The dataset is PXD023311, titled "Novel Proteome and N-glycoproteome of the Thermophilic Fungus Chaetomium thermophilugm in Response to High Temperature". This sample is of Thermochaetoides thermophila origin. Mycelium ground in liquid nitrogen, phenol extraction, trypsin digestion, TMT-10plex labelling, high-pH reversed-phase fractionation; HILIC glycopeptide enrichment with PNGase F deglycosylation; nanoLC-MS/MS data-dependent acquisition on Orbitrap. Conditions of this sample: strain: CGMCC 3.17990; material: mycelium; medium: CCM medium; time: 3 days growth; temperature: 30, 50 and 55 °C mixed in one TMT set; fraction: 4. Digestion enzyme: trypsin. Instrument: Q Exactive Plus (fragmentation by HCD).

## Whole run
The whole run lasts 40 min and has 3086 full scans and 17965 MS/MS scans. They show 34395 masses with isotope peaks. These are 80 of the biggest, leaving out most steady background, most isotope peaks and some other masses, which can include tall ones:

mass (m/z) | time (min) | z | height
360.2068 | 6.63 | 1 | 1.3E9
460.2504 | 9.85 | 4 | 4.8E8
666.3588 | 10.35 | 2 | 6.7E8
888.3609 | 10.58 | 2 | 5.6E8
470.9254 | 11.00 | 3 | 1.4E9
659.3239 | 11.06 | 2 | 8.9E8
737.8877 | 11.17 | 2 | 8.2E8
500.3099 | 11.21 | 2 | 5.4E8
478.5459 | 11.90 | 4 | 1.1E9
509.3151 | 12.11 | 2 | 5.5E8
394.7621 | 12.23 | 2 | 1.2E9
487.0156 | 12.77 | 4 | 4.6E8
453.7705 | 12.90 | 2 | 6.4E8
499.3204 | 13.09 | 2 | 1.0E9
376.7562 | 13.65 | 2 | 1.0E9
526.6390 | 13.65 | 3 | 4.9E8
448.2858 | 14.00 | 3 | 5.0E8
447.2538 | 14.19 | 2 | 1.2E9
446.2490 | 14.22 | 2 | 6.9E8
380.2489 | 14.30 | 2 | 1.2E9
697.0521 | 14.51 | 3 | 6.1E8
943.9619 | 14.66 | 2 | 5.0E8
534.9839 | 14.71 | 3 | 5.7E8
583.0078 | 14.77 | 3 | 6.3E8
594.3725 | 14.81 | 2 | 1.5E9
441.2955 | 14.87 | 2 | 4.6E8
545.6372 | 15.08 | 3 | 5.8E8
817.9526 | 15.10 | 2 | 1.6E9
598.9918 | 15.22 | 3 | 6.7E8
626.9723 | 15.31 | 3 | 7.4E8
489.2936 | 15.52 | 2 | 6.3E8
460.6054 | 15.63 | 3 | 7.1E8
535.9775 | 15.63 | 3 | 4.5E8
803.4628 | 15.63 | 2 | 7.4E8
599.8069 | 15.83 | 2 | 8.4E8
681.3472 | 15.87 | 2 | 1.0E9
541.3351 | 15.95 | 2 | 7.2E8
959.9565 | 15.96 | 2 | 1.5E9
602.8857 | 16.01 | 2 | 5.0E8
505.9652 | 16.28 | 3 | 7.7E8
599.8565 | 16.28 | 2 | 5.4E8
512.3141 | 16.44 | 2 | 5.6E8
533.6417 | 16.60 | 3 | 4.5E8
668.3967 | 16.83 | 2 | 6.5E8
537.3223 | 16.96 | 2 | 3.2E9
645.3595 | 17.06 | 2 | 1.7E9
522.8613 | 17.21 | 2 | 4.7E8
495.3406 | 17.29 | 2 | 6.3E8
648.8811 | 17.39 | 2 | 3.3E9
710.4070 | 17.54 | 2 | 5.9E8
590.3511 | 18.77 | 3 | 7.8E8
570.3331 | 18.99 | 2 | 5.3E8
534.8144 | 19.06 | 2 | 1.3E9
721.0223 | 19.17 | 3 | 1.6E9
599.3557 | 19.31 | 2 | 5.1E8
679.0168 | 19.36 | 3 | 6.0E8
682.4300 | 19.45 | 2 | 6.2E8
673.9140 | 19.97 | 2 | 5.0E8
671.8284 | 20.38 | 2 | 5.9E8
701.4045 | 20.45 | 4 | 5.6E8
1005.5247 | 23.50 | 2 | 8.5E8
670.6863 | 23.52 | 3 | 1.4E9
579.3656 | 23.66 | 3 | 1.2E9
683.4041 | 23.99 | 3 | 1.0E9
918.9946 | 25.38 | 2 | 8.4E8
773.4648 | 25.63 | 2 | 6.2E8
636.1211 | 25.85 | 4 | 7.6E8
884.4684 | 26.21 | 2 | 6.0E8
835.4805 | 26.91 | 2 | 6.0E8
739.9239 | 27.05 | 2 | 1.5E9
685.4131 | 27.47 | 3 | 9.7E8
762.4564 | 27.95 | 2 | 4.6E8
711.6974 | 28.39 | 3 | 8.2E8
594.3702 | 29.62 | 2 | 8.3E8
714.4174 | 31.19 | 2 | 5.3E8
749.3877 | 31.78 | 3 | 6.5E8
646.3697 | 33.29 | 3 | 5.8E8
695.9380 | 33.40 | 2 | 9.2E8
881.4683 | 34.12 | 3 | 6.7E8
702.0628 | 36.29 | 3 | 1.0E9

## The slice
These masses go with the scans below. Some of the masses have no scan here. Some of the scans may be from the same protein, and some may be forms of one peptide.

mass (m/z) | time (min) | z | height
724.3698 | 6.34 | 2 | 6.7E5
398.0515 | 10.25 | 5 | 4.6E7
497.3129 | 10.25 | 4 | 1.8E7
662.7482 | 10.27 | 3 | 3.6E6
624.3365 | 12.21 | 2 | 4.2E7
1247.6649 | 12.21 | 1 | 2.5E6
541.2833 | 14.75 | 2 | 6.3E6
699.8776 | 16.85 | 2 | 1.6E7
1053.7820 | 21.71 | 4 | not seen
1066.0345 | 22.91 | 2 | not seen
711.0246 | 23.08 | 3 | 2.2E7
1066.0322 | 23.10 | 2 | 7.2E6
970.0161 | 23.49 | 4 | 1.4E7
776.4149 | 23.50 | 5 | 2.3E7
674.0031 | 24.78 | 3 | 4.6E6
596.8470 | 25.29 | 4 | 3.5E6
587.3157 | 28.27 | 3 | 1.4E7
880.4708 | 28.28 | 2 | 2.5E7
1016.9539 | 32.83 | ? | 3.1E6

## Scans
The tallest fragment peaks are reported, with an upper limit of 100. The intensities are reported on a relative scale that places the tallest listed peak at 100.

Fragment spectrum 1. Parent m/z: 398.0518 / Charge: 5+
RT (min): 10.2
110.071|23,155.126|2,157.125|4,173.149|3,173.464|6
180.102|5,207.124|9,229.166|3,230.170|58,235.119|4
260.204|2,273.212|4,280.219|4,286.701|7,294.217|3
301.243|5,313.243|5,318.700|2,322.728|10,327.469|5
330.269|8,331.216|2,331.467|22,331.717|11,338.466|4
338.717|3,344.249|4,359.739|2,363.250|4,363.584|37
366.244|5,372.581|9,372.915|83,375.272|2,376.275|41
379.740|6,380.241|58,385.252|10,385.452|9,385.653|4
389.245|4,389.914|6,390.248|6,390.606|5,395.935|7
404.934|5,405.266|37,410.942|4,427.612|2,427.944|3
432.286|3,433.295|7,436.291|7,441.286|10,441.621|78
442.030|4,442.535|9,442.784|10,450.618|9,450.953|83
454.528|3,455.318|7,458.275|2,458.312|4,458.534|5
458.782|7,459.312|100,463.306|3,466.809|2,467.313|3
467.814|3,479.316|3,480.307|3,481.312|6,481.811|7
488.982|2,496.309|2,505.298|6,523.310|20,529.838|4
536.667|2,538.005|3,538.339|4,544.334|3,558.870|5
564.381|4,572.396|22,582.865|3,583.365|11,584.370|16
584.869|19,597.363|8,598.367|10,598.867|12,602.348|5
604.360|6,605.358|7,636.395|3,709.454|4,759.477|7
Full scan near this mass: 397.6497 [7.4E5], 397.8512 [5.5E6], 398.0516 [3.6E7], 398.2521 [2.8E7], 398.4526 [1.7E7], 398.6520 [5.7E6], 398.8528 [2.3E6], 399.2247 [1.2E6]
Peptide call: [+229.1629]-K[+229.1629]GDK[+229.1629]PHLM[+15.9949]K[+229.1629]
Match confidence: very strong
Protein: 60S ribosomal protein L6 (CTHT_0009640, G0S0D6, Chaetomium thermophilum)
Marked peaks: 110.071 [immonium H], 230.170 [intact tag], 286.701 [y3-64^2], 294.217 [b1^2], 318.700 [y3^2], 322.728 [b2^2], 372.915 [b4^3], 376.275 [y1], 380.241 [b3^2], 385.252 [p-64^5], 385.452 [p-64^5 13C], 385.653 [p-64^5 13C2], 405.266 [b5^3], 450.953 [b6^3], 459.312 [y2-64], 505.298 [y2-18], 523.310 [y2], 558.870 [b4^2], 572.396 [y3-64], 636.395 [y3], 709.454 [y4-64], 759.477 [b3]

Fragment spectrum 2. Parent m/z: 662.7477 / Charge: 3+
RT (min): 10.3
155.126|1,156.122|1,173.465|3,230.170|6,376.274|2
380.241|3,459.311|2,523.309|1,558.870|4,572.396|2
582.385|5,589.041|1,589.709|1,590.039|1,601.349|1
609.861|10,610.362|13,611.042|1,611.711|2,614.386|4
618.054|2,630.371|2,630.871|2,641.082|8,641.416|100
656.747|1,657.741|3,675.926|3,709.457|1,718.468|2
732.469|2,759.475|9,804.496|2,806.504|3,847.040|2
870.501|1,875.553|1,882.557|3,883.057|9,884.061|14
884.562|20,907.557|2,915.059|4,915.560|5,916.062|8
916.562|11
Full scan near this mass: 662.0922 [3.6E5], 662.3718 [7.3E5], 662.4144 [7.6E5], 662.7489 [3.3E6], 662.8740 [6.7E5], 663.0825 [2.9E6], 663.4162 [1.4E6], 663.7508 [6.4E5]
The same neutral mass as scan 1, at another charge and at about the same time. Shared peaks include that scan's b3, b3^2, b4^2, y1 and y2.
Peptide call: [+229.1629]-K[+229.1629]GDK[+229.1629]PHLM[+15.9949]K[+229.1629]
Match confidence: strong
Protein: 60S ribosomal protein L6 (CTHT_0009640, G0S0D6, Chaetomium thermophilum)
Marked peaks: 230.170 [intact tag], 376.274 [y1], 380.241 [b3^2], 459.311 [y2-64], 523.309 [y2], 558.870 [b4^2], 572.396 [y3-64], 582.385 [y6-64^2], 614.386 [y6^2], 641.416 [p-64^3], 656.747 [p-18^3], 675.926 [b6^2], 709.457 [y4-64], 732.469 [b7^2], 759.475 [b3], 806.504 [y5-64], 870.501 [y5]

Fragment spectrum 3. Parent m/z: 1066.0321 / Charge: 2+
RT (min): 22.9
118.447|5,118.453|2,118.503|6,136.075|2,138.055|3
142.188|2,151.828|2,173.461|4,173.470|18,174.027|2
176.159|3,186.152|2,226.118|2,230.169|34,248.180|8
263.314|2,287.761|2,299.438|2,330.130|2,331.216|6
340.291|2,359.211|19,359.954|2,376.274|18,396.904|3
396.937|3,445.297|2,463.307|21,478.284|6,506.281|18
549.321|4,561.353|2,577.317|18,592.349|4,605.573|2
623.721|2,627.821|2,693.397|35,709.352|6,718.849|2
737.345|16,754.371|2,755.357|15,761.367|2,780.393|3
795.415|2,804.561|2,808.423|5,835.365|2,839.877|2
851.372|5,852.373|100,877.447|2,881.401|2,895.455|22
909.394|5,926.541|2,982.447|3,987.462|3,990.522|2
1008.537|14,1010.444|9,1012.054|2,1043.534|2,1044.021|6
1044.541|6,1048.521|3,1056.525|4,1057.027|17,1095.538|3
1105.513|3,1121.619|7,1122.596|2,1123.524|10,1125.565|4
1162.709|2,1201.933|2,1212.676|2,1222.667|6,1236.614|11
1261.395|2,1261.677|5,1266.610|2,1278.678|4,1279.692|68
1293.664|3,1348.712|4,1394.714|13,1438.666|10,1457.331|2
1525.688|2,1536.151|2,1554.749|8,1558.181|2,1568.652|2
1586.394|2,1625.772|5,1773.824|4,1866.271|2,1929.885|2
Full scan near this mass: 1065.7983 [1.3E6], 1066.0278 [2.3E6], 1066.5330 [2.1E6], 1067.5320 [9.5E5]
Peptide call: [+229.1629]-EFAC[+57.0215]N[+0.9840]GTIISDTESK[+229.1629]
Match confidence: very strong
Protein: SUI1 domain-containing protein (CTHT_0011990, G0S115, Chaetomium thermophilum)
Marked peaks: 230.169 [intact tag], 331.216 [a1], 359.211 [b1], 376.274 [y1], 445.297 [y2-18], 463.307 [y2], 478.284 [a2], 506.281 [b2], 549.321 [a3], 577.317 [b3], 592.349 [y3], 693.397 [y4], 709.352 [a4], 737.345 [b4], 808.423 [y5], 852.373 [b5], 877.447 [y6-18], 881.401 [a6], 895.455 [y6], 909.394 [b6], 982.447 [a7], 990.522 [y7-18], 1008.537 [y7], 1010.444 [b7], 1057.027 [p-18^2], 1095.538 [a8], 1105.513 [b8-18], 1121.619 [y8], 1123.524 [b8], 1222.667 [y9], 1236.614 [b9], 1261.677 [y10-18], 1279.692 [y10], 1394.714 [y11], 1438.666 [b11], 1554.749 [y12], 1625.772 [y13]

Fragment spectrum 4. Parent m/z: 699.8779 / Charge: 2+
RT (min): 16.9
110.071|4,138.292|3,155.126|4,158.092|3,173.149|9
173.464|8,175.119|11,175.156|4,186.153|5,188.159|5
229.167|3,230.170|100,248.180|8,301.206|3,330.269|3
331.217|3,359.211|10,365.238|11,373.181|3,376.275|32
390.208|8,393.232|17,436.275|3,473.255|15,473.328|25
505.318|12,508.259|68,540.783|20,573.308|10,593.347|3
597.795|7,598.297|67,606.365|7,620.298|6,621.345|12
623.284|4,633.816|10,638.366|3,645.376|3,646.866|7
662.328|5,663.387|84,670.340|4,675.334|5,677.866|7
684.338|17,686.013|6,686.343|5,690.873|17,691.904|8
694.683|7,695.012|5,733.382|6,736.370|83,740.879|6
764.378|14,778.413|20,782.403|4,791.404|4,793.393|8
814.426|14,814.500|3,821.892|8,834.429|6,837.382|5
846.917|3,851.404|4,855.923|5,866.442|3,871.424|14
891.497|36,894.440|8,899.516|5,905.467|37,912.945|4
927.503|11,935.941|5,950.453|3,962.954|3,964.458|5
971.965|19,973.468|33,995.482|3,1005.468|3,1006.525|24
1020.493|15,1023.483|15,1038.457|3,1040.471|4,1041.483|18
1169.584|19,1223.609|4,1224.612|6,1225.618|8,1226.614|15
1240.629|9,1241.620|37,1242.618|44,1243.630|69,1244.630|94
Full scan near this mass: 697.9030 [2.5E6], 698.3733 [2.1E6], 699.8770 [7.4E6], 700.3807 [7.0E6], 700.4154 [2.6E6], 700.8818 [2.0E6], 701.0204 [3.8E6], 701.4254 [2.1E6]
Peptide call: [+229.1629]-YDLDGTEK[+229.1629]
Match confidence: very strong
Protein: Aldehyde-forming enzyme-like protein (CTHT_0050960, G0SD93, Chaetomium thermophilum)
Marked peaks: 230.170 [intact tag], 365.238 [a1], 376.275 [y1], 393.232 [b1], 505.318 [y2], 508.259 [b2], 593.347 [a3], 606.365 [y3], 621.345 [b3], 645.376 [y4-18], 663.387 [y4], 690.873 [p-18^2], 736.370 [b4], 778.413 [y5], 793.393 [b5], 866.442 [a6], 891.497 [y6], 894.440 [b6], 995.482 [a7], 1005.468 [b7-18], 1006.525 [y7], 1023.483 [b7]

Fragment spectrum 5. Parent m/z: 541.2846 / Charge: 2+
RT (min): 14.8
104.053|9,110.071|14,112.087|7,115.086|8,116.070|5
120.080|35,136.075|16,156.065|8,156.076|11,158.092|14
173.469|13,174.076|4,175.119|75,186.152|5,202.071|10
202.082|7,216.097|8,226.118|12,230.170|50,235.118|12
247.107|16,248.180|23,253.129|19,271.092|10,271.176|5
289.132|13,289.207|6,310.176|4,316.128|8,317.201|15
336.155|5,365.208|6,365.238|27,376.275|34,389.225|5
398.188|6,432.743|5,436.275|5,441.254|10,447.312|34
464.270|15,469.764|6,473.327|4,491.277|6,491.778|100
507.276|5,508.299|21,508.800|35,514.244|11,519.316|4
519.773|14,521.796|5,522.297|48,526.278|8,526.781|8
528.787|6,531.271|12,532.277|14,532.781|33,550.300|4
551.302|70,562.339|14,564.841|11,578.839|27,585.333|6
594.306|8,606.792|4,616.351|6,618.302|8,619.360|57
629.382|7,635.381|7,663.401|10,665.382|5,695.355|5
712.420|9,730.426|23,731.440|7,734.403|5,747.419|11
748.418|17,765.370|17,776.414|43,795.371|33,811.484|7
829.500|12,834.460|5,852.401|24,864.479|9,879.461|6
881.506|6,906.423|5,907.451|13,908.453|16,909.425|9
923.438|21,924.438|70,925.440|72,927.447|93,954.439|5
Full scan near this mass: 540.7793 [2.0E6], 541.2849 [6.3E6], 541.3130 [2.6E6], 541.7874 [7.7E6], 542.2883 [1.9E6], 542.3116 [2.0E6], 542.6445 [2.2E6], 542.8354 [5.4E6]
Peptide call: [+229.1629]-SFSPQMR
Match confidence: strong
Protein: Early meiotic induction protein 1 (CTHT_0007440, G0RYP7, Chaetomium thermophilum)
Marked peaks: 104.053 [immonium M], 112.087 [immonium R-17], 120.080 [immonium F], 158.092 [y1-17], 175.119 [y1], 230.170 [intact tag], 289.132 [y2-17], 289.207 [a1], 317.201 [b1], 436.275 [a2], 464.270 [b2], 514.244 [y4-17], 531.271 [y4], 532.277 [p-18^2], 551.302 [b3], 618.302 [y5], 748.418 [a5], 765.370 [y6], 776.414 [b5], 879.461 [a6], 907.451 [b6]

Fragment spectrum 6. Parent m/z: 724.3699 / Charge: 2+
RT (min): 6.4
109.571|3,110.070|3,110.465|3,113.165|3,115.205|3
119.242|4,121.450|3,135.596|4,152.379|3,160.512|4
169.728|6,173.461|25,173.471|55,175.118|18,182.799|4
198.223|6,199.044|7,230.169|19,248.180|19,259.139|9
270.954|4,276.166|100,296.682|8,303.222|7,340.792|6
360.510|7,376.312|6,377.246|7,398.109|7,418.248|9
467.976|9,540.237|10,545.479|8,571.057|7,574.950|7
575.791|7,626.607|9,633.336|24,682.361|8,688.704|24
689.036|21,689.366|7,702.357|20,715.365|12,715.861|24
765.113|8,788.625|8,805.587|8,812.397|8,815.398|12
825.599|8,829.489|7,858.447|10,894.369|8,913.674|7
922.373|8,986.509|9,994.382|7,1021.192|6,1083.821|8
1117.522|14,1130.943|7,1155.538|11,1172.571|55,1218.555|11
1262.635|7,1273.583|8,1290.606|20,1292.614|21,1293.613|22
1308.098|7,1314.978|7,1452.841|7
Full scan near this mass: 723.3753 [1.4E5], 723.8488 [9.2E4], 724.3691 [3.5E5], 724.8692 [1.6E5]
Peptide call: [+229.1629]-TSNTPQQADTR
Match confidence: strong
Protein: Uncharacterized protein (CTHT_0069530, G0SHC4, Chaetomium thermophilum)
Marked peaks: 175.118 [y1], 230.169 [intact tag], 259.139 [y2-17], 276.166 [y2], 303.222 [a1], 418.248 [b2], 540.237 [internal-PQQAD], 633.336 [b4], 715.365 [p-18^2], 715.861 [p-17^2], 815.398 [y7], 858.447 [b6], 986.509 [b7], 1117.522 [y10], 1155.538 [b9-17], 1172.571 [b9]

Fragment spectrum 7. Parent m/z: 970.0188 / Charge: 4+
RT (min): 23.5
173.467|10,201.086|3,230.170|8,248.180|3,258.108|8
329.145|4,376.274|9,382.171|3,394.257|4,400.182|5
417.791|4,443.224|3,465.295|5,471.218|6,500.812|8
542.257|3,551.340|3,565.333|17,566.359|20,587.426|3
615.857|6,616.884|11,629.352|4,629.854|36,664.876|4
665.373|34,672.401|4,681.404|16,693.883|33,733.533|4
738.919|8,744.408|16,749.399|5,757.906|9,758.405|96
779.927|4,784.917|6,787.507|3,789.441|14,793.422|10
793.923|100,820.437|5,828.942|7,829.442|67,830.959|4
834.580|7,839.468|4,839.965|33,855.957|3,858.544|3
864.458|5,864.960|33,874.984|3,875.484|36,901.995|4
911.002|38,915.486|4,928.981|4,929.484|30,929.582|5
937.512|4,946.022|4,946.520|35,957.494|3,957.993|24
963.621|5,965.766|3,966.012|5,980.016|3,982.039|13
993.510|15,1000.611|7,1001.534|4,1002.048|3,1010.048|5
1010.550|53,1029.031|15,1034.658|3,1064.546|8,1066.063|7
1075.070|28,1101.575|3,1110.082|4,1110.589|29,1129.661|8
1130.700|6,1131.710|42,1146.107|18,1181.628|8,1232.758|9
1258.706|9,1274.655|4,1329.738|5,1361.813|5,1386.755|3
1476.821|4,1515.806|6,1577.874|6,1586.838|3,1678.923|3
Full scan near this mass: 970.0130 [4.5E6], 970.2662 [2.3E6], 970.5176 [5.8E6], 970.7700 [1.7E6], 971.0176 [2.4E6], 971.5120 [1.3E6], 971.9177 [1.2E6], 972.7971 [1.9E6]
Peptide call: [+229.1629]-K[+229.1629]AEAAAEEAGEAAAEGAAAATTDETPAETK[+229.1629]K[+229.1629]
Match confidence: very strong
Protein: Uncharacterized protein (CTHT_0021640, G0S3L0, Chaetomium thermophilum)
Marked peaks: 201.086 [internal-AE], 230.170 [intact tag], 258.108 [internal-EAG], 329.145 [internal-AGEA], 376.274 [y1], 394.257 [b3^2], 417.791 [y3^2], 465.295 [b5^2], 500.812 [b6^2], 565.333 [b7^2], 566.359 [y6^2], 587.426 [b1], 616.884 [y7^2], 629.854 [b8^2], 665.373 [b9^2], 672.401 [y8-18^2], 681.404 [y8^2], 693.883 [b10^2], 733.533 [y2], 738.919 [y9^2], 749.399 [b11-18^2], 758.405 [b11^2], 784.917 [b12-18^2], 787.507 [b3], 789.441 [y10^2], 793.923 [b12^2], 820.437 [b13-18^2], 829.442 [b13^2], 830.959 [y11-18^2], 834.580 [y3], 839.965 [y11^2], 855.957 [b14-18^2], 858.544 [b4], 864.960 [b14^2], 875.484 [y12^2], 901.995 [y13-18^2], 911.002 [y13^2], 929.484 [b15^2], 929.582 [b5], 937.512 [y14-18^2], 946.520 [y14^2], 957.993 [b16^2], 963.621 [y4], 965.766 [p-17^4], 966.012 [p-17^4 13C], 982.039 [y15^2], 993.510 [b17^2], 1000.611 [b6], 1010.550 [y16^2], 1029.031 [b18^2], 1034.658 [y5], 1064.546 [b19^2], 1066.063 [y17-18^2], 1075.070 [y17^2], 1101.575 [y18-18^2], 1110.589 [y18^2], 1129.661 [b7], 1131.710 [y6], 1146.107 [y19^2], 1181.628 [y20^2], 1232.758 [y7], 1258.706 [b8], 1274.655 [y22^2], 1329.738 [b9], 1361.813 [y8], 1386.755 [b10], 1476.821 [y9], 1515.806 [b11], 1577.874 [y10], 1586.838 [b12], 1678.923 [y11]

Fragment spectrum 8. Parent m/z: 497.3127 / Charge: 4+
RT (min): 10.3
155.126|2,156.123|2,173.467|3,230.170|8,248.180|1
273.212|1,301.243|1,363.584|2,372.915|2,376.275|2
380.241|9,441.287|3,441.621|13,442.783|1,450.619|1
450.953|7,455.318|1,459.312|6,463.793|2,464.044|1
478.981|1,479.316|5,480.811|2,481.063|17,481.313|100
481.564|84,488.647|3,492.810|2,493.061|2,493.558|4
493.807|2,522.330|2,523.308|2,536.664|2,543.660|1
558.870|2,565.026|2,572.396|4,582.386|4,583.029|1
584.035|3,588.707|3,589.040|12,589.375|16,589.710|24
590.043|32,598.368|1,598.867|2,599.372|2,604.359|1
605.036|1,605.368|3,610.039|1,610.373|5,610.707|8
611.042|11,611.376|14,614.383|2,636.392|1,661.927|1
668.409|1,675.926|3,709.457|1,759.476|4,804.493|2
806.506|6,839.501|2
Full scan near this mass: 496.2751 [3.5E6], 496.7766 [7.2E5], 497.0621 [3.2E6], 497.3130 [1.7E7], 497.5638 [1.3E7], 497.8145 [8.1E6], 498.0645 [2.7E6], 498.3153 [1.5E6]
The same neutral mass as scan 2, at another charge and at about the same time. Shared peaks include that scan's b3, b3^2, b4^2, b6^2, y1, y2 and y6^2.
Peptide call: [+229.1629]-K[+229.1629]GDK[+229.1629]PHLM[+15.9949]K[+229.1629]
Match confidence: strong
Protein: 60S ribosomal protein L6 (CTHT_0009640, G0S0D6, Chaetomium thermophilum)
Marked peaks: 230.170 [intact tag], 372.915 [b4^3], 376.275 [y1], 380.241 [b3^2], 450.953 [b6^3], 459.312 [y2-64], 481.313 [p-64^4], 481.564 [p-64^4 13C], 488.647 [b7^3], 492.810 [p-18^4], 493.061 [p-17^4], 523.308 [y2], 558.870 [b4^2], 572.396 [y3-64], 582.386 [y6-64^2], 614.383 [y6^2], 636.392 [y3], 675.926 [b6^2], 709.457 [y4-64], 759.476 [b3], 806.506 [y5-64]

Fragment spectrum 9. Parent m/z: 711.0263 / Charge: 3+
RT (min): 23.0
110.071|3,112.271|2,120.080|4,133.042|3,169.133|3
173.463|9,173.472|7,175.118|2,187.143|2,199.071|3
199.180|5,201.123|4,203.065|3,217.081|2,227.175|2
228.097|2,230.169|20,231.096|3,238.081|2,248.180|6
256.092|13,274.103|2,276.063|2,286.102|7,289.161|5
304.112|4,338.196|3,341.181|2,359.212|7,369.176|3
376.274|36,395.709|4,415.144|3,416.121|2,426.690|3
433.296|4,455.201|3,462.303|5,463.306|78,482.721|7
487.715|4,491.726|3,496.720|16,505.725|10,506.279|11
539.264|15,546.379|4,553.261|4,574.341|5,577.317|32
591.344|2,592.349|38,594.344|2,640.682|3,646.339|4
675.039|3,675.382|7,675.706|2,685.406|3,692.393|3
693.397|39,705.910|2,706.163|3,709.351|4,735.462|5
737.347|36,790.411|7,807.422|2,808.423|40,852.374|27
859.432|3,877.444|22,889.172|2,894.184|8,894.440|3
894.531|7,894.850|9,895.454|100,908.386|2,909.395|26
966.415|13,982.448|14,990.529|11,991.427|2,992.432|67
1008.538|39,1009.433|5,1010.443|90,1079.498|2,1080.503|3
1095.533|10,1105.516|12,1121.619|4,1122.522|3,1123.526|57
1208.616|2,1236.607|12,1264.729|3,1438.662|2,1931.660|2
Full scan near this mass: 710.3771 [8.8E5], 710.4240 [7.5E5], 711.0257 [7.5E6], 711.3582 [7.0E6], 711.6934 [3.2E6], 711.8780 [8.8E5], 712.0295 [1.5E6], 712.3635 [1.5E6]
The same neutral mass as scan 3, at another charge and at about the same time. Shared peaks include scan 3's y1, y2, y3, y4, y5, y6, y7 and y8.
Peptide call: [+229.1629]-EFAC[+57.0215]N[+0.9840]GTIISDTESK[+229.1629]
Match confidence: very strong
Protein: SUI1 domain-containing protein (CTHT_0011990, G0S115, Chaetomium thermophilum)
Marked peaks: 120.080 [immonium F], 133.042 [immonium C(cam)], 199.071 [internal-DT-18], 199.180 [internal-II-28], 201.123 [internal-IS], 203.065 [internal-SD], 217.081 [internal-DT], 227.175 [internal-II], 230.169 [intact tag], 231.096 [internal-TE], 256.092 [internal-N[+0.9840]GT-18], 274.103 [internal-N[+0.9840]GT], 276.063 [internal-C[+57.0215]N[+0.9840]], 286.102 [internal-SDT-18], 304.112 [internal-SDT], 338.196 [y4-18^2], 359.212 [b1], 376.274 [y1], 395.709 [y5-18^2], 463.306 [y2], 506.279 [b2], 574.341 [y3-18], 577.317 [b3], 592.349 [y3], 675.382 [y4-18], 693.397 [y4], 709.351 [a4], 737.347 [b4], 790.411 [y5-18], 808.423 [y5], 852.374 [b5], 877.444 [y6-18], 895.454 [y6], 909.395 [b6], 982.448 [a7], 990.529 [y7-18], 992.432 [b7-18], 1008.538 [y7], 1010.443 [b7], 1095.533 [a8], 1105.516 [b8-18], 1121.619 [y8], 1123.526 [b8], 1208.616 [a9], 1236.607 [b9], 1438.662 [b11]

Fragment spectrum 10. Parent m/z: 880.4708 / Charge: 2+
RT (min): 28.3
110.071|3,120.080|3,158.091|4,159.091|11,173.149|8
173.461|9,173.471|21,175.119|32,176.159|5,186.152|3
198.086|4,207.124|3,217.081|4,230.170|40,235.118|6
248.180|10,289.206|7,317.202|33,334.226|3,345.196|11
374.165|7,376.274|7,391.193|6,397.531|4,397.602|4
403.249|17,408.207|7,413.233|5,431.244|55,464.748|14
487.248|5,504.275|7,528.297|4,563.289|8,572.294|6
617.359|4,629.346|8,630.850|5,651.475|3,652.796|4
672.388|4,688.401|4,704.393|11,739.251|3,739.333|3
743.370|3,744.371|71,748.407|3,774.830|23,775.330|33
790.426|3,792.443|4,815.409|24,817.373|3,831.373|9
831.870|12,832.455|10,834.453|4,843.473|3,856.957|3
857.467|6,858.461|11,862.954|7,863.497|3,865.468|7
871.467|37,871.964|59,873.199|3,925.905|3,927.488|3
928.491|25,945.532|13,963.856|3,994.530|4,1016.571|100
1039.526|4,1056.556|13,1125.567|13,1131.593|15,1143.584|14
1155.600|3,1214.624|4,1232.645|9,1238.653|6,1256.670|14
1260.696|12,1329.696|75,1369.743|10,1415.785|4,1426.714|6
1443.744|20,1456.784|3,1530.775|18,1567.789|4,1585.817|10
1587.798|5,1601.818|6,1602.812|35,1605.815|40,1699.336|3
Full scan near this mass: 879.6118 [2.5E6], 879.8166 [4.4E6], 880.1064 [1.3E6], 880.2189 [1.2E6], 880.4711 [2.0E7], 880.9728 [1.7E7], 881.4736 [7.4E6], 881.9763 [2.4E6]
Peptide call: [+229.1629]-SNPTDALQSIISER
Match confidence: very strong
Protein: Uncharacterized protein (CTHT_0052210, G0SDL5, Chaetomium thermophilum)
Marked peaks: 158.091 [y1-17], 175.119 [y1], 217.081 [internal-TD], 230.170 [intact tag], 289.206 [a1], 317.202 [b1], 374.165 [y3-17], 391.193 [y3], 403.249 [a2], 413.233 [b2-18], 431.244 [b2], 487.248 [y4-17], 504.275 [y4], 528.297 [b3], 617.359 [y5], 629.346 [b4], 704.393 [y6], 744.371 [b5], 815.409 [b6], 832.455 [y7], 871.467 [p-18^2], 871.964 [p-17^2], 928.491 [b7], 945.532 [y8], 1016.571 [y9], 1039.526 [b8-17], 1056.556 [b8], 1125.567 [b9-18], 1131.593 [y10], 1143.584 [b9], 1214.624 [y11-18], 1232.645 [y11], 1238.653 [b10-18], 1256.670 [b10], 1329.696 [y12], 1369.743 [b11], 1426.714 [y13-17], 1443.744 [y13], 1456.784 [b12], 1585.817 [b13]

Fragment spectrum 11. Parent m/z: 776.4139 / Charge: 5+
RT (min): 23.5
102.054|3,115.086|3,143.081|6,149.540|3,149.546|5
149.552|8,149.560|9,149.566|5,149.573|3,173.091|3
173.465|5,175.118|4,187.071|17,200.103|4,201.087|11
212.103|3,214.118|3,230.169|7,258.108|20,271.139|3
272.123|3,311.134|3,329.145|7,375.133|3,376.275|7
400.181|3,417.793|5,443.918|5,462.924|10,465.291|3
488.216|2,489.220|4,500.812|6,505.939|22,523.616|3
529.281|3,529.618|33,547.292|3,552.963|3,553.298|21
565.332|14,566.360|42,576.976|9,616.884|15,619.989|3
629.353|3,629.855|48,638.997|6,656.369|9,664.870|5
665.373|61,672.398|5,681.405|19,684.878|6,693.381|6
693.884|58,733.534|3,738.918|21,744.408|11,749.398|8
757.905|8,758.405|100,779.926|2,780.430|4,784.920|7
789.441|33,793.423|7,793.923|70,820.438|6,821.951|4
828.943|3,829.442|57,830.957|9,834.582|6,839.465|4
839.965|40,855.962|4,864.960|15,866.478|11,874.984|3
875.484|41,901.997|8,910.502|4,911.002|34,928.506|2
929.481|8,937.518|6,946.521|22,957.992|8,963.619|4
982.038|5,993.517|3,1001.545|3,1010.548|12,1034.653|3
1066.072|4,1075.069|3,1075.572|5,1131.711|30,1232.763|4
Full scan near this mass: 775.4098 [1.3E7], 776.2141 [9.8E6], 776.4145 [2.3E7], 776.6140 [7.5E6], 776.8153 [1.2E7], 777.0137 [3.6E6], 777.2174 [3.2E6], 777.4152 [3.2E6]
Peptide call: [+229.1629]-K[+229.1629]AEAAAEEAGEAAAEGAAAATTDETPAETK[+229.1629]K[+229.1629] with an M+1 precursor
Match confidence: very strong
Protein: Uncharacterized protein (CTHT_0021640, G0S3L0, Chaetomium thermophilum)
Marked peaks: 102.054 [immonium E], 115.086 [internal-AA-28], 143.081 [internal-AA], 173.091 [internal-AT], 187.071 [internal-GE], 200.103 [internal-GAA], 201.087 [internal-AE], 214.118 [internal-AAA], 230.169 [intact tag], 258.108 [internal-EAG], 271.139 [internal-GAAA], 272.123 [internal-AEA], 329.145 [internal-AGEA], 376.275 [y1], 417.793 [y3^2], 465.291 [b5^2], 500.812 [b6^2], 565.332 [b7^2], 566.360 [y6^2], 616.884 [y7^2], 629.855 [b8^2], 656.369 [b9-18^2], 665.373 [b9^2], 672.398 [y8-18^2], 681.405 [y8^2], 684.878 [b10-18^2], 693.884 [b10^2], 733.534 [y2], 738.918 [y9^2], 749.398 [b11-18^2], 758.405 [b11^2], 780.430 [y10-18^2], 784.920 [b12-18^2], 789.441 [y10^2], 793.923 [b12^2], 820.438 [b13-18^2], 829.442 [b13^2], 830.957 [y11-18^2], 834.582 [y3], 839.965 [y11^2], 855.962 [b14-18^2], 864.960 [b14^2], 866.478 [y12-18^2], 875.484 [y12^2], 901.997 [y13-18^2], 911.002 [y13^2], 929.481 [b15^2], 937.518 [y14-18^2], 946.521 [y14^2], 957.992 [b16^2], 963.619 [y4], 982.038 [y15^2], 993.517 [b17^2], 1001.545 [y16-18^2], 1010.548 [y16^2], 1034.653 [y5], 1066.072 [y17-18^2], 1075.069 [y17^2], 1075.572 [y17^2 13C], 1131.711 [y6], 1232.763 [y7]

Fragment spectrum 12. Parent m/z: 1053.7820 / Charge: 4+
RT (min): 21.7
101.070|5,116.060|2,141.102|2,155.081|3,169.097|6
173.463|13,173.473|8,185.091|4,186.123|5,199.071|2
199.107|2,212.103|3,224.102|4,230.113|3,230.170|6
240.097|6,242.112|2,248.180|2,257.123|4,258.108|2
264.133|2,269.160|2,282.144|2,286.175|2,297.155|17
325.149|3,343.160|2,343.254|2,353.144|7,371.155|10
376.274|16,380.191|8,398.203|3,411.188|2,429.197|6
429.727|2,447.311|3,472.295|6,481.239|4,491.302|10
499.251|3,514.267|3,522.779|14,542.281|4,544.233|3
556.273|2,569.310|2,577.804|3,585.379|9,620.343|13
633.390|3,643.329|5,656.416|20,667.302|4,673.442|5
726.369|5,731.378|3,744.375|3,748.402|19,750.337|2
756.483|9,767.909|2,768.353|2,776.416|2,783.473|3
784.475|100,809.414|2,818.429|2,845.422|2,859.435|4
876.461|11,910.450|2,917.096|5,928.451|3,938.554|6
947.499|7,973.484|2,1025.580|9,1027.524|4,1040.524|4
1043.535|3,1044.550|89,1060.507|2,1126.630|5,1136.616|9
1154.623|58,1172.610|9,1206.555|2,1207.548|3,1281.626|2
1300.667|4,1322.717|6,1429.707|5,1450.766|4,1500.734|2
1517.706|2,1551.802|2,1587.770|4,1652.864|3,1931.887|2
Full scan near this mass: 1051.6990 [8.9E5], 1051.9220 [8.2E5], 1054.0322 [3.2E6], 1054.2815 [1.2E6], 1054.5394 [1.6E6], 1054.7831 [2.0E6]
Peptide call: [+229.1629]-LELAQPGSEPAQTTPTTEITTTQSAEQQPAQQEDK[+229.1629]
Match confidence: very strong
Protein: Uncharacterized protein (CTHT_0021640, G0S3L0, Chaetomium thermophilum)
Marked peaks: 101.070 [immonium Q], 141.102 [internal-PA-28], 155.081 [internal-PG], 169.097 [internal-PA], 199.107 [internal-TP], 212.103 [internal-QT-18], 224.102 [internal-PGS-18], 230.113 [internal-QT], 230.170 [intact tag], 240.097 [internal-EQ-18], 242.112 [internal-PGS], 257.123 [internal-QQ], 258.108 [internal-EQ], 297.155 [internal-AQP], 343.254 [b1], 371.155 [internal-PGSE], 376.274 [y1], 398.203 [internal-PAQT], 429.197 [internal-PTTE], 429.727 [y5-18^2], 472.295 [b2], 491.302 [y2], 499.251 [internal-PAQTT], 514.267 [y7-17^2], 522.779 [y7^2], 542.281 [internal-PTTEI], 577.804 [y8-18^2], 585.379 [b3], 620.343 [y3], 643.329 [internal-PTTEIT], 656.416 [b4], 731.378 [y4-17], 748.402 [y4], 756.483 [a5], 784.475 [b5], 859.435 [y5-17], 876.461 [y5], 938.554 [b7], 947.499 [y6], 1025.580 [b8], 1027.524 [y7-17], 1044.550 [y7], 1126.630 [a9], 1136.616 [b9-18], 1154.623 [b9], 1172.610 [y8], 1300.667 [y9], 1322.717 [b11], 1429.707 [y10], 1450.766 [b12], 1500.734 [y11], 1587.770 [y12], 1652.864 [b14]

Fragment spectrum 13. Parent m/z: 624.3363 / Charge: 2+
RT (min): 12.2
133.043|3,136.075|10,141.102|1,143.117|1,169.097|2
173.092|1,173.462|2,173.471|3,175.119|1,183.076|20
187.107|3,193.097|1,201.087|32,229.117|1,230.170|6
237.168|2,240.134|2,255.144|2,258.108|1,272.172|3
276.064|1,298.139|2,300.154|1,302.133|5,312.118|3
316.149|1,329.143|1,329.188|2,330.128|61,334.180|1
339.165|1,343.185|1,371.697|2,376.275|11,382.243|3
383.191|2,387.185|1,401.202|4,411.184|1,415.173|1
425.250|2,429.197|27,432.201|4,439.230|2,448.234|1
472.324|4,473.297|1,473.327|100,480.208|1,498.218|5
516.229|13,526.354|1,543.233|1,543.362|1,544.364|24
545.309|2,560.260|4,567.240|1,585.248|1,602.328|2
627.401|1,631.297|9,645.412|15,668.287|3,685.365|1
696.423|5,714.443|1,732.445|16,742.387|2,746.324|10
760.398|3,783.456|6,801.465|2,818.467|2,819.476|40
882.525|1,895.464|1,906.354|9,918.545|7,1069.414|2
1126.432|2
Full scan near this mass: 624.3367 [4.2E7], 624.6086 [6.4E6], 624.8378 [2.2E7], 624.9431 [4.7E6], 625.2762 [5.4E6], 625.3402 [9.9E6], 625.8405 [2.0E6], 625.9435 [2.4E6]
Peptide call: [+42.0106]-SAEVSSTAPK[+229.1629]
Match confidence: very strong
Protein: Uncharacterized protein (CTHT_0021640, G0S3L0, Chaetomium thermophilum)
Marked peaks: 141.102 [internal-AP-28], 169.097 [internal-AP], 173.092 [a2], 183.076 [b2-18], 187.107 [internal-VS], 201.087 [b2], 229.117 [internal-EV], 230.170 [intact tag], 298.139 [internal-EVS-18], 300.154 [internal-AEV], 302.133 [a3], 312.118 [b3-18], 316.149 [internal-EVS], 330.128 [b3], 376.275 [y1], 387.185 [internal-AEVS], 401.202 [a4], 411.184 [b4-18], 429.197 [b4], 473.327 [y2], 498.218 [b5-18], 516.229 [b5], 526.354 [y3-18], 544.364 [y3], 585.248 [b6-18], 627.401 [y4-18], 645.412 [y4], 732.445 [y5], 801.465 [y6-18], 819.476 [y6], 918.545 [y7]

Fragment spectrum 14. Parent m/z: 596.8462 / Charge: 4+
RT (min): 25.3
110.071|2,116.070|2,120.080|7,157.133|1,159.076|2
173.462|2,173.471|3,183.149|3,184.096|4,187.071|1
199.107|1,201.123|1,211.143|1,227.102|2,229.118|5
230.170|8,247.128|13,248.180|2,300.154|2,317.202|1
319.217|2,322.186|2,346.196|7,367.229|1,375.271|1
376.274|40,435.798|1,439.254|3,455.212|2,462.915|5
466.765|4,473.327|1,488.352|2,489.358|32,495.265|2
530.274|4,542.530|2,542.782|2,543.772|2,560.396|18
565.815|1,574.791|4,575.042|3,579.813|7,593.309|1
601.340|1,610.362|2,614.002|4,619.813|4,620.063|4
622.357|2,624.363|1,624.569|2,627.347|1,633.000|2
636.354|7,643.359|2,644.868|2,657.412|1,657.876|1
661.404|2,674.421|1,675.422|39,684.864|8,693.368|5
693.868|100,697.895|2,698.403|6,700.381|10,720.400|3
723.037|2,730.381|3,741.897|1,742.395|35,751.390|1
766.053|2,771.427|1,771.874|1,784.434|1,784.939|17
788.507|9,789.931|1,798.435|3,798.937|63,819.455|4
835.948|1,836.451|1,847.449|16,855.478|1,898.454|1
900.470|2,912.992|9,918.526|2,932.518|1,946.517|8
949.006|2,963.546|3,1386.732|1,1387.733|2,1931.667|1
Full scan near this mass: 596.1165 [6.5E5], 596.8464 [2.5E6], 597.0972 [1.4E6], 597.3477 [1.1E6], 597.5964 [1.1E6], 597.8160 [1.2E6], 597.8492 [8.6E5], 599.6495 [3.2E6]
Peptide call: [+229.1629]-SHRPPQPELDPLIDALK[+229.1629]
Match confidence: very strong
Protein: Fatty acid hydroxylase domain-containing protein (CTHT_0019590, G0S343, Chaetomium thermophilum)
Marked peaks: 110.071 [immonium H], 159.076 [internal-DA-28], 183.149 [internal-PL-28], 187.071 [internal-DA], 199.107 [internal-PE-28], 201.123 [internal-LD-28], 211.143 [internal-PL], 227.102 [internal-PE], 229.118 [internal-LD], 230.170 [intact tag], 300.154 [internal-IDA], 317.202 [b1], 376.274 [y1], 439.254 [internal-LDPL], 455.212 [internal-PELD], 462.915 [b10^3], 466.765 [b6^2], 489.358 [y2], 495.265 [b11^3], 560.396 [y3], 579.813 [b8^2], 610.362 [b3], 627.347 [b9-18^2], 636.354 [b9^2], 657.412 [y4-18], 675.422 [y4], 684.864 [b10-18^2], 693.868 [b10^2], 742.395 [b11^2], 788.507 [y5], 789.931 [b12-18^2], 798.937 [b12^2], 855.478 [b13^2], 912.992 [b14^2], 932.518 [b6], 1386.732 [b10], 1387.733 [b10 13C]

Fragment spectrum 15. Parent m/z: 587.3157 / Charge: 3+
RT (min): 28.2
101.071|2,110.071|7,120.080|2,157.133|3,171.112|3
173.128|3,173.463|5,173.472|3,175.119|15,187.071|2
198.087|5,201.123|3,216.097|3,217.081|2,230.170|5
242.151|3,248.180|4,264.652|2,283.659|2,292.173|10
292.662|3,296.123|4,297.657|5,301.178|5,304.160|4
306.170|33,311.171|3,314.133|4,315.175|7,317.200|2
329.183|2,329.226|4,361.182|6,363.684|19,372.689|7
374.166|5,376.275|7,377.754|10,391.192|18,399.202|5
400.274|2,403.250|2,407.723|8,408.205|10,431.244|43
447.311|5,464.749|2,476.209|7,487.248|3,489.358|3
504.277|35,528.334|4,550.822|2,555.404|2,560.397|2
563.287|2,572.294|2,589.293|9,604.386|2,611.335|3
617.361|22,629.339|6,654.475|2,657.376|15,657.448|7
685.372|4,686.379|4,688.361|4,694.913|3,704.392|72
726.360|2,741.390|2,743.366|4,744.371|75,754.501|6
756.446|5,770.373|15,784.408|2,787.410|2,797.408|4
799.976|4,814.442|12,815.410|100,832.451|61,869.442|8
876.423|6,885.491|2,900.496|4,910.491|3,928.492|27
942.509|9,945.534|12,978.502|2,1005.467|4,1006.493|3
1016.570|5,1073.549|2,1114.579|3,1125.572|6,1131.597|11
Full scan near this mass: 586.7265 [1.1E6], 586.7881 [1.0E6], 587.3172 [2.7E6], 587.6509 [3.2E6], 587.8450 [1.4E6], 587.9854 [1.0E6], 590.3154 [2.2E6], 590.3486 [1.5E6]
Same neutral mass as scan 10, in a different charge state and at about the same time. Recurring here: scan 10's y3, y4, y5, y6, y7, y8, y9 and y10.
Peptide call: [+229.1629]-SNPTDALQSIISER
Match confidence: very strong
Protein: Uncharacterized protein (CTHT_0052210, G0SDL5, Chaetomium thermophilum)
Marked peaks: 101.071 [immonium Q], 173.128 [internal-SI-28], 175.119 [y1], 187.071 [internal-DA], 198.087 [internal-QS-18], 201.123 [internal-SI], 216.097 [internal-QS], 217.081 [internal-TD], 230.170 [intact tag], 242.151 [internal-LQ], 296.123 [internal-PTD-18], 304.160 [y2], 311.171 [internal-LQS-18], 314.133 [internal-PTD], 317.200 [b1], 329.183 [internal-LQS], 374.166 [y3-17], 391.192 [y3], 403.250 [a2], 407.723 [y7-18^2], 431.244 [b2], 487.248 [y4-17], 504.277 [y4], 611.335 [b4-18], 617.361 [y5], 629.339 [b4], 686.379 [y6-18], 704.392 [y6], 726.360 [b5-18], 744.371 [b5], 787.410 [a6], 814.442 [y7-18], 815.410 [b6], 832.451 [y7], 900.496 [a7], 928.492 [b7], 945.534 [y8], 1016.570 [y9], 1114.579 [y10-17], 1125.572 [b9-18], 1131.597 [y10]
Apparently also in the isolation window: [+229.1629]-FFMDVHPPLAK[+229.1629]/3 at m/z 587.34, with 376.275 [y1], 447.311 [y2], 560.397 [y3], 657.448 [y4], 754.501 [y5], 770.373 [b4], 869.442 [b5], 1006.493 [b6]

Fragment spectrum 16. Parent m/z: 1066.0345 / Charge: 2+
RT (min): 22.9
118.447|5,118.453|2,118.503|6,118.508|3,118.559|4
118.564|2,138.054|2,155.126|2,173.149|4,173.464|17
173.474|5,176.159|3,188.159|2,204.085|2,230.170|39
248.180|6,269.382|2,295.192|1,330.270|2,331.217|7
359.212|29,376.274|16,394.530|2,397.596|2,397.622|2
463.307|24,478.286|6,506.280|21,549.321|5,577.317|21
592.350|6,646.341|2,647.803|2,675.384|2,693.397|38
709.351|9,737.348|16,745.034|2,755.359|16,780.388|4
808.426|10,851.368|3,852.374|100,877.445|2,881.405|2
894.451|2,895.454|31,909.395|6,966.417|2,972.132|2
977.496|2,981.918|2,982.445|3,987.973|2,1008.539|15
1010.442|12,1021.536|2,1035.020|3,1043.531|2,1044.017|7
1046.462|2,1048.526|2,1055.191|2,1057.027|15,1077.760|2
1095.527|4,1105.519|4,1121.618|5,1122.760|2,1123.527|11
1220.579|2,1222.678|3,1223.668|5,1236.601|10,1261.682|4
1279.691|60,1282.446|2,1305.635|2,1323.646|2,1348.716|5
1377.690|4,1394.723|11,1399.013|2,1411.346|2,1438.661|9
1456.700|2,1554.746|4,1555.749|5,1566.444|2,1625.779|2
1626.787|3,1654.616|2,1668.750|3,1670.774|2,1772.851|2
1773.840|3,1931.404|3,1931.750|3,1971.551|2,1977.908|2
Same neutral mass as scan 9, in a different charge state and at about the same time. Shared peaks include scan 9's y1, y2, y3, y4, y5, y6, y7 and y8.
Peptide call: [+229.1629]-EFAC[+57.0215]N[+0.9840]GTIISDTESK[+229.1629]
Match confidence: very strong
Protein: SUI1 domain-containing protein (CTHT_0011990, G0S115, Chaetomium thermophilum)
Marked peaks: 230.170 [intact tag], 331.217 [a1], 359.212 [b1], 376.274 [y1], 463.307 [y2], 478.286 [a2], 506.280 [b2], 549.321 [a3], 577.317 [b3], 592.350 [y3], 675.384 [y4-18], 693.397 [y4], 709.351 [a4], 737.348 [b4], 808.426 [y5], 852.374 [b5], 877.445 [y6-18], 881.405 [a6], 895.454 [y6], 909.395 [b6], 982.445 [a7], 1008.539 [y7], 1010.442 [b7], 1057.027 [p-18^2], 1095.527 [a8], 1105.519 [b8-18], 1121.618 [y8], 1123.527 [b8], 1222.678 [y9], 1236.601 [b9], 1261.682 [y10-18], 1279.691 [y10], 1305.635 [b10-18], 1323.646 [b10], 1377.690 [y11-17], 1394.723 [y11], 1438.661 [b11], 1554.746 [y12], 1555.749 [y12 13C], 1625.779 [y13], 1626.787 [y13 13C], 1668.750 [b13], 1772.851 [y14], 1773.840 [y14 13C]

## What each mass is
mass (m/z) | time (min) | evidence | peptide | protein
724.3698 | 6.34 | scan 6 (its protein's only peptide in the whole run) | [+229.1629]-TSNTPQQADTR | Uncharacterized protein (G0SHC4) (rests on one peptide)
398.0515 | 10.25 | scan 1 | [+229.1629]-K[+229.1629]GDK[+229.1629]PHLM[+15.9949]K[+229.1629] | 60S ribosomal protein L6 (G0S0D6)
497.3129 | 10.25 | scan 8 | [+229.1629]-K[+229.1629]GDK[+229.1629]PHLM[+15.9949]K[+229.1629] | 60S ribosomal protein L6 (G0S0D6)
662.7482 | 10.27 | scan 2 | [+229.1629]-K[+229.1629]GDK[+229.1629]PHLM[+15.9949]K[+229.1629] | 60S ribosomal protein L6 (G0S0D6)
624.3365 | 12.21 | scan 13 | [+42.0106]-SAEVSSTAPK[+229.1629] | Uncharacterized protein (G0S3L0)
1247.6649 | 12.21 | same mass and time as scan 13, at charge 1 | [+42.0106]-SAEVSSTAPK[+229.1629] | Uncharacterized protein (G0S3L0)
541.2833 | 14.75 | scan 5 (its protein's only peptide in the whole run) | [+229.1629]-SFSPQMR | Early meiotic induction protein 1 (G0RYP7) (rests on one peptide)
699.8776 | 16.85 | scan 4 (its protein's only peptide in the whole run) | [+229.1629]-YDLDGTEK[+229.1629] | Aldehyde-forming enzyme-like protein (G0SD93) (rests on one peptide)
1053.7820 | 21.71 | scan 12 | [+229.1629]-LELAQPGSEPAQTTPTTEITTTQSAEQQPAQQEDK[+229.1629] | Uncharacterized protein (G0S3L0)
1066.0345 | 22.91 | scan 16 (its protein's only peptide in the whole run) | [+229.1629]-EFAC[+57.0215]N[+0.9840]GTIISDTESK[+229.1629] | SUI1 domain-containing protein (G0S115) (rests on one peptide)
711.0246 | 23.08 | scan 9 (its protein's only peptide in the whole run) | [+229.1629]-EFAC[+57.0215]N[+0.9840]GTIISDTESK[+229.1629] | SUI1 domain-containing protein (G0S115) (rests on one peptide)
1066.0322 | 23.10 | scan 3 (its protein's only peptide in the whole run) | [+229.1629]-EFAC[+57.0215]N[+0.9840]GTIISDTESK[+229.1629] | SUI1 domain-containing protein (G0S115) (rests on one peptide)
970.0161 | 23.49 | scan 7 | [+229.1629]-K[+229.1629]AEAAAEEAGEAAAEGAAAATTDETPAETK[+229.1629]K[+229.1629] | Uncharacterized protein (G0S3L0)
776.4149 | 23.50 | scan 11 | [+229.1629]-K[+229.1629]AEAAAEEAGEAAAEGAAAATTDETPAETK[+229.1629]K[+229.1629] with an M+1 precursor | Uncharacterized protein (G0S3L0)
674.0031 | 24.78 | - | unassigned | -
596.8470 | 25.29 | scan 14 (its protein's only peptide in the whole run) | [+229.1629]-SHRPPQPELDPLIDALK[+229.1629] | Fatty acid hydroxylase domain-containing protein (G0S343) (rests on one peptide)
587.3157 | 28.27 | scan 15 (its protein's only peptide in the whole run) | [+229.1629]-SNPTDALQSIISER | Uncharacterized protein (G0SDL5) (rests on one peptide)
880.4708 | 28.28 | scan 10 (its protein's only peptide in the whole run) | [+229.1629]-SNPTDALQSIISER | Uncharacterized protein (G0SDL5) (rests on one peptide)
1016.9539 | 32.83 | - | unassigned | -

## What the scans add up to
- Scans 7, 11, 12 and 13: 3 peptides of Uncharacterized protein (CTHT_0021640, G0S3L0, Chaetomium thermophilum). These scans cover residues 2-46 and 119-149 of its 168 residues.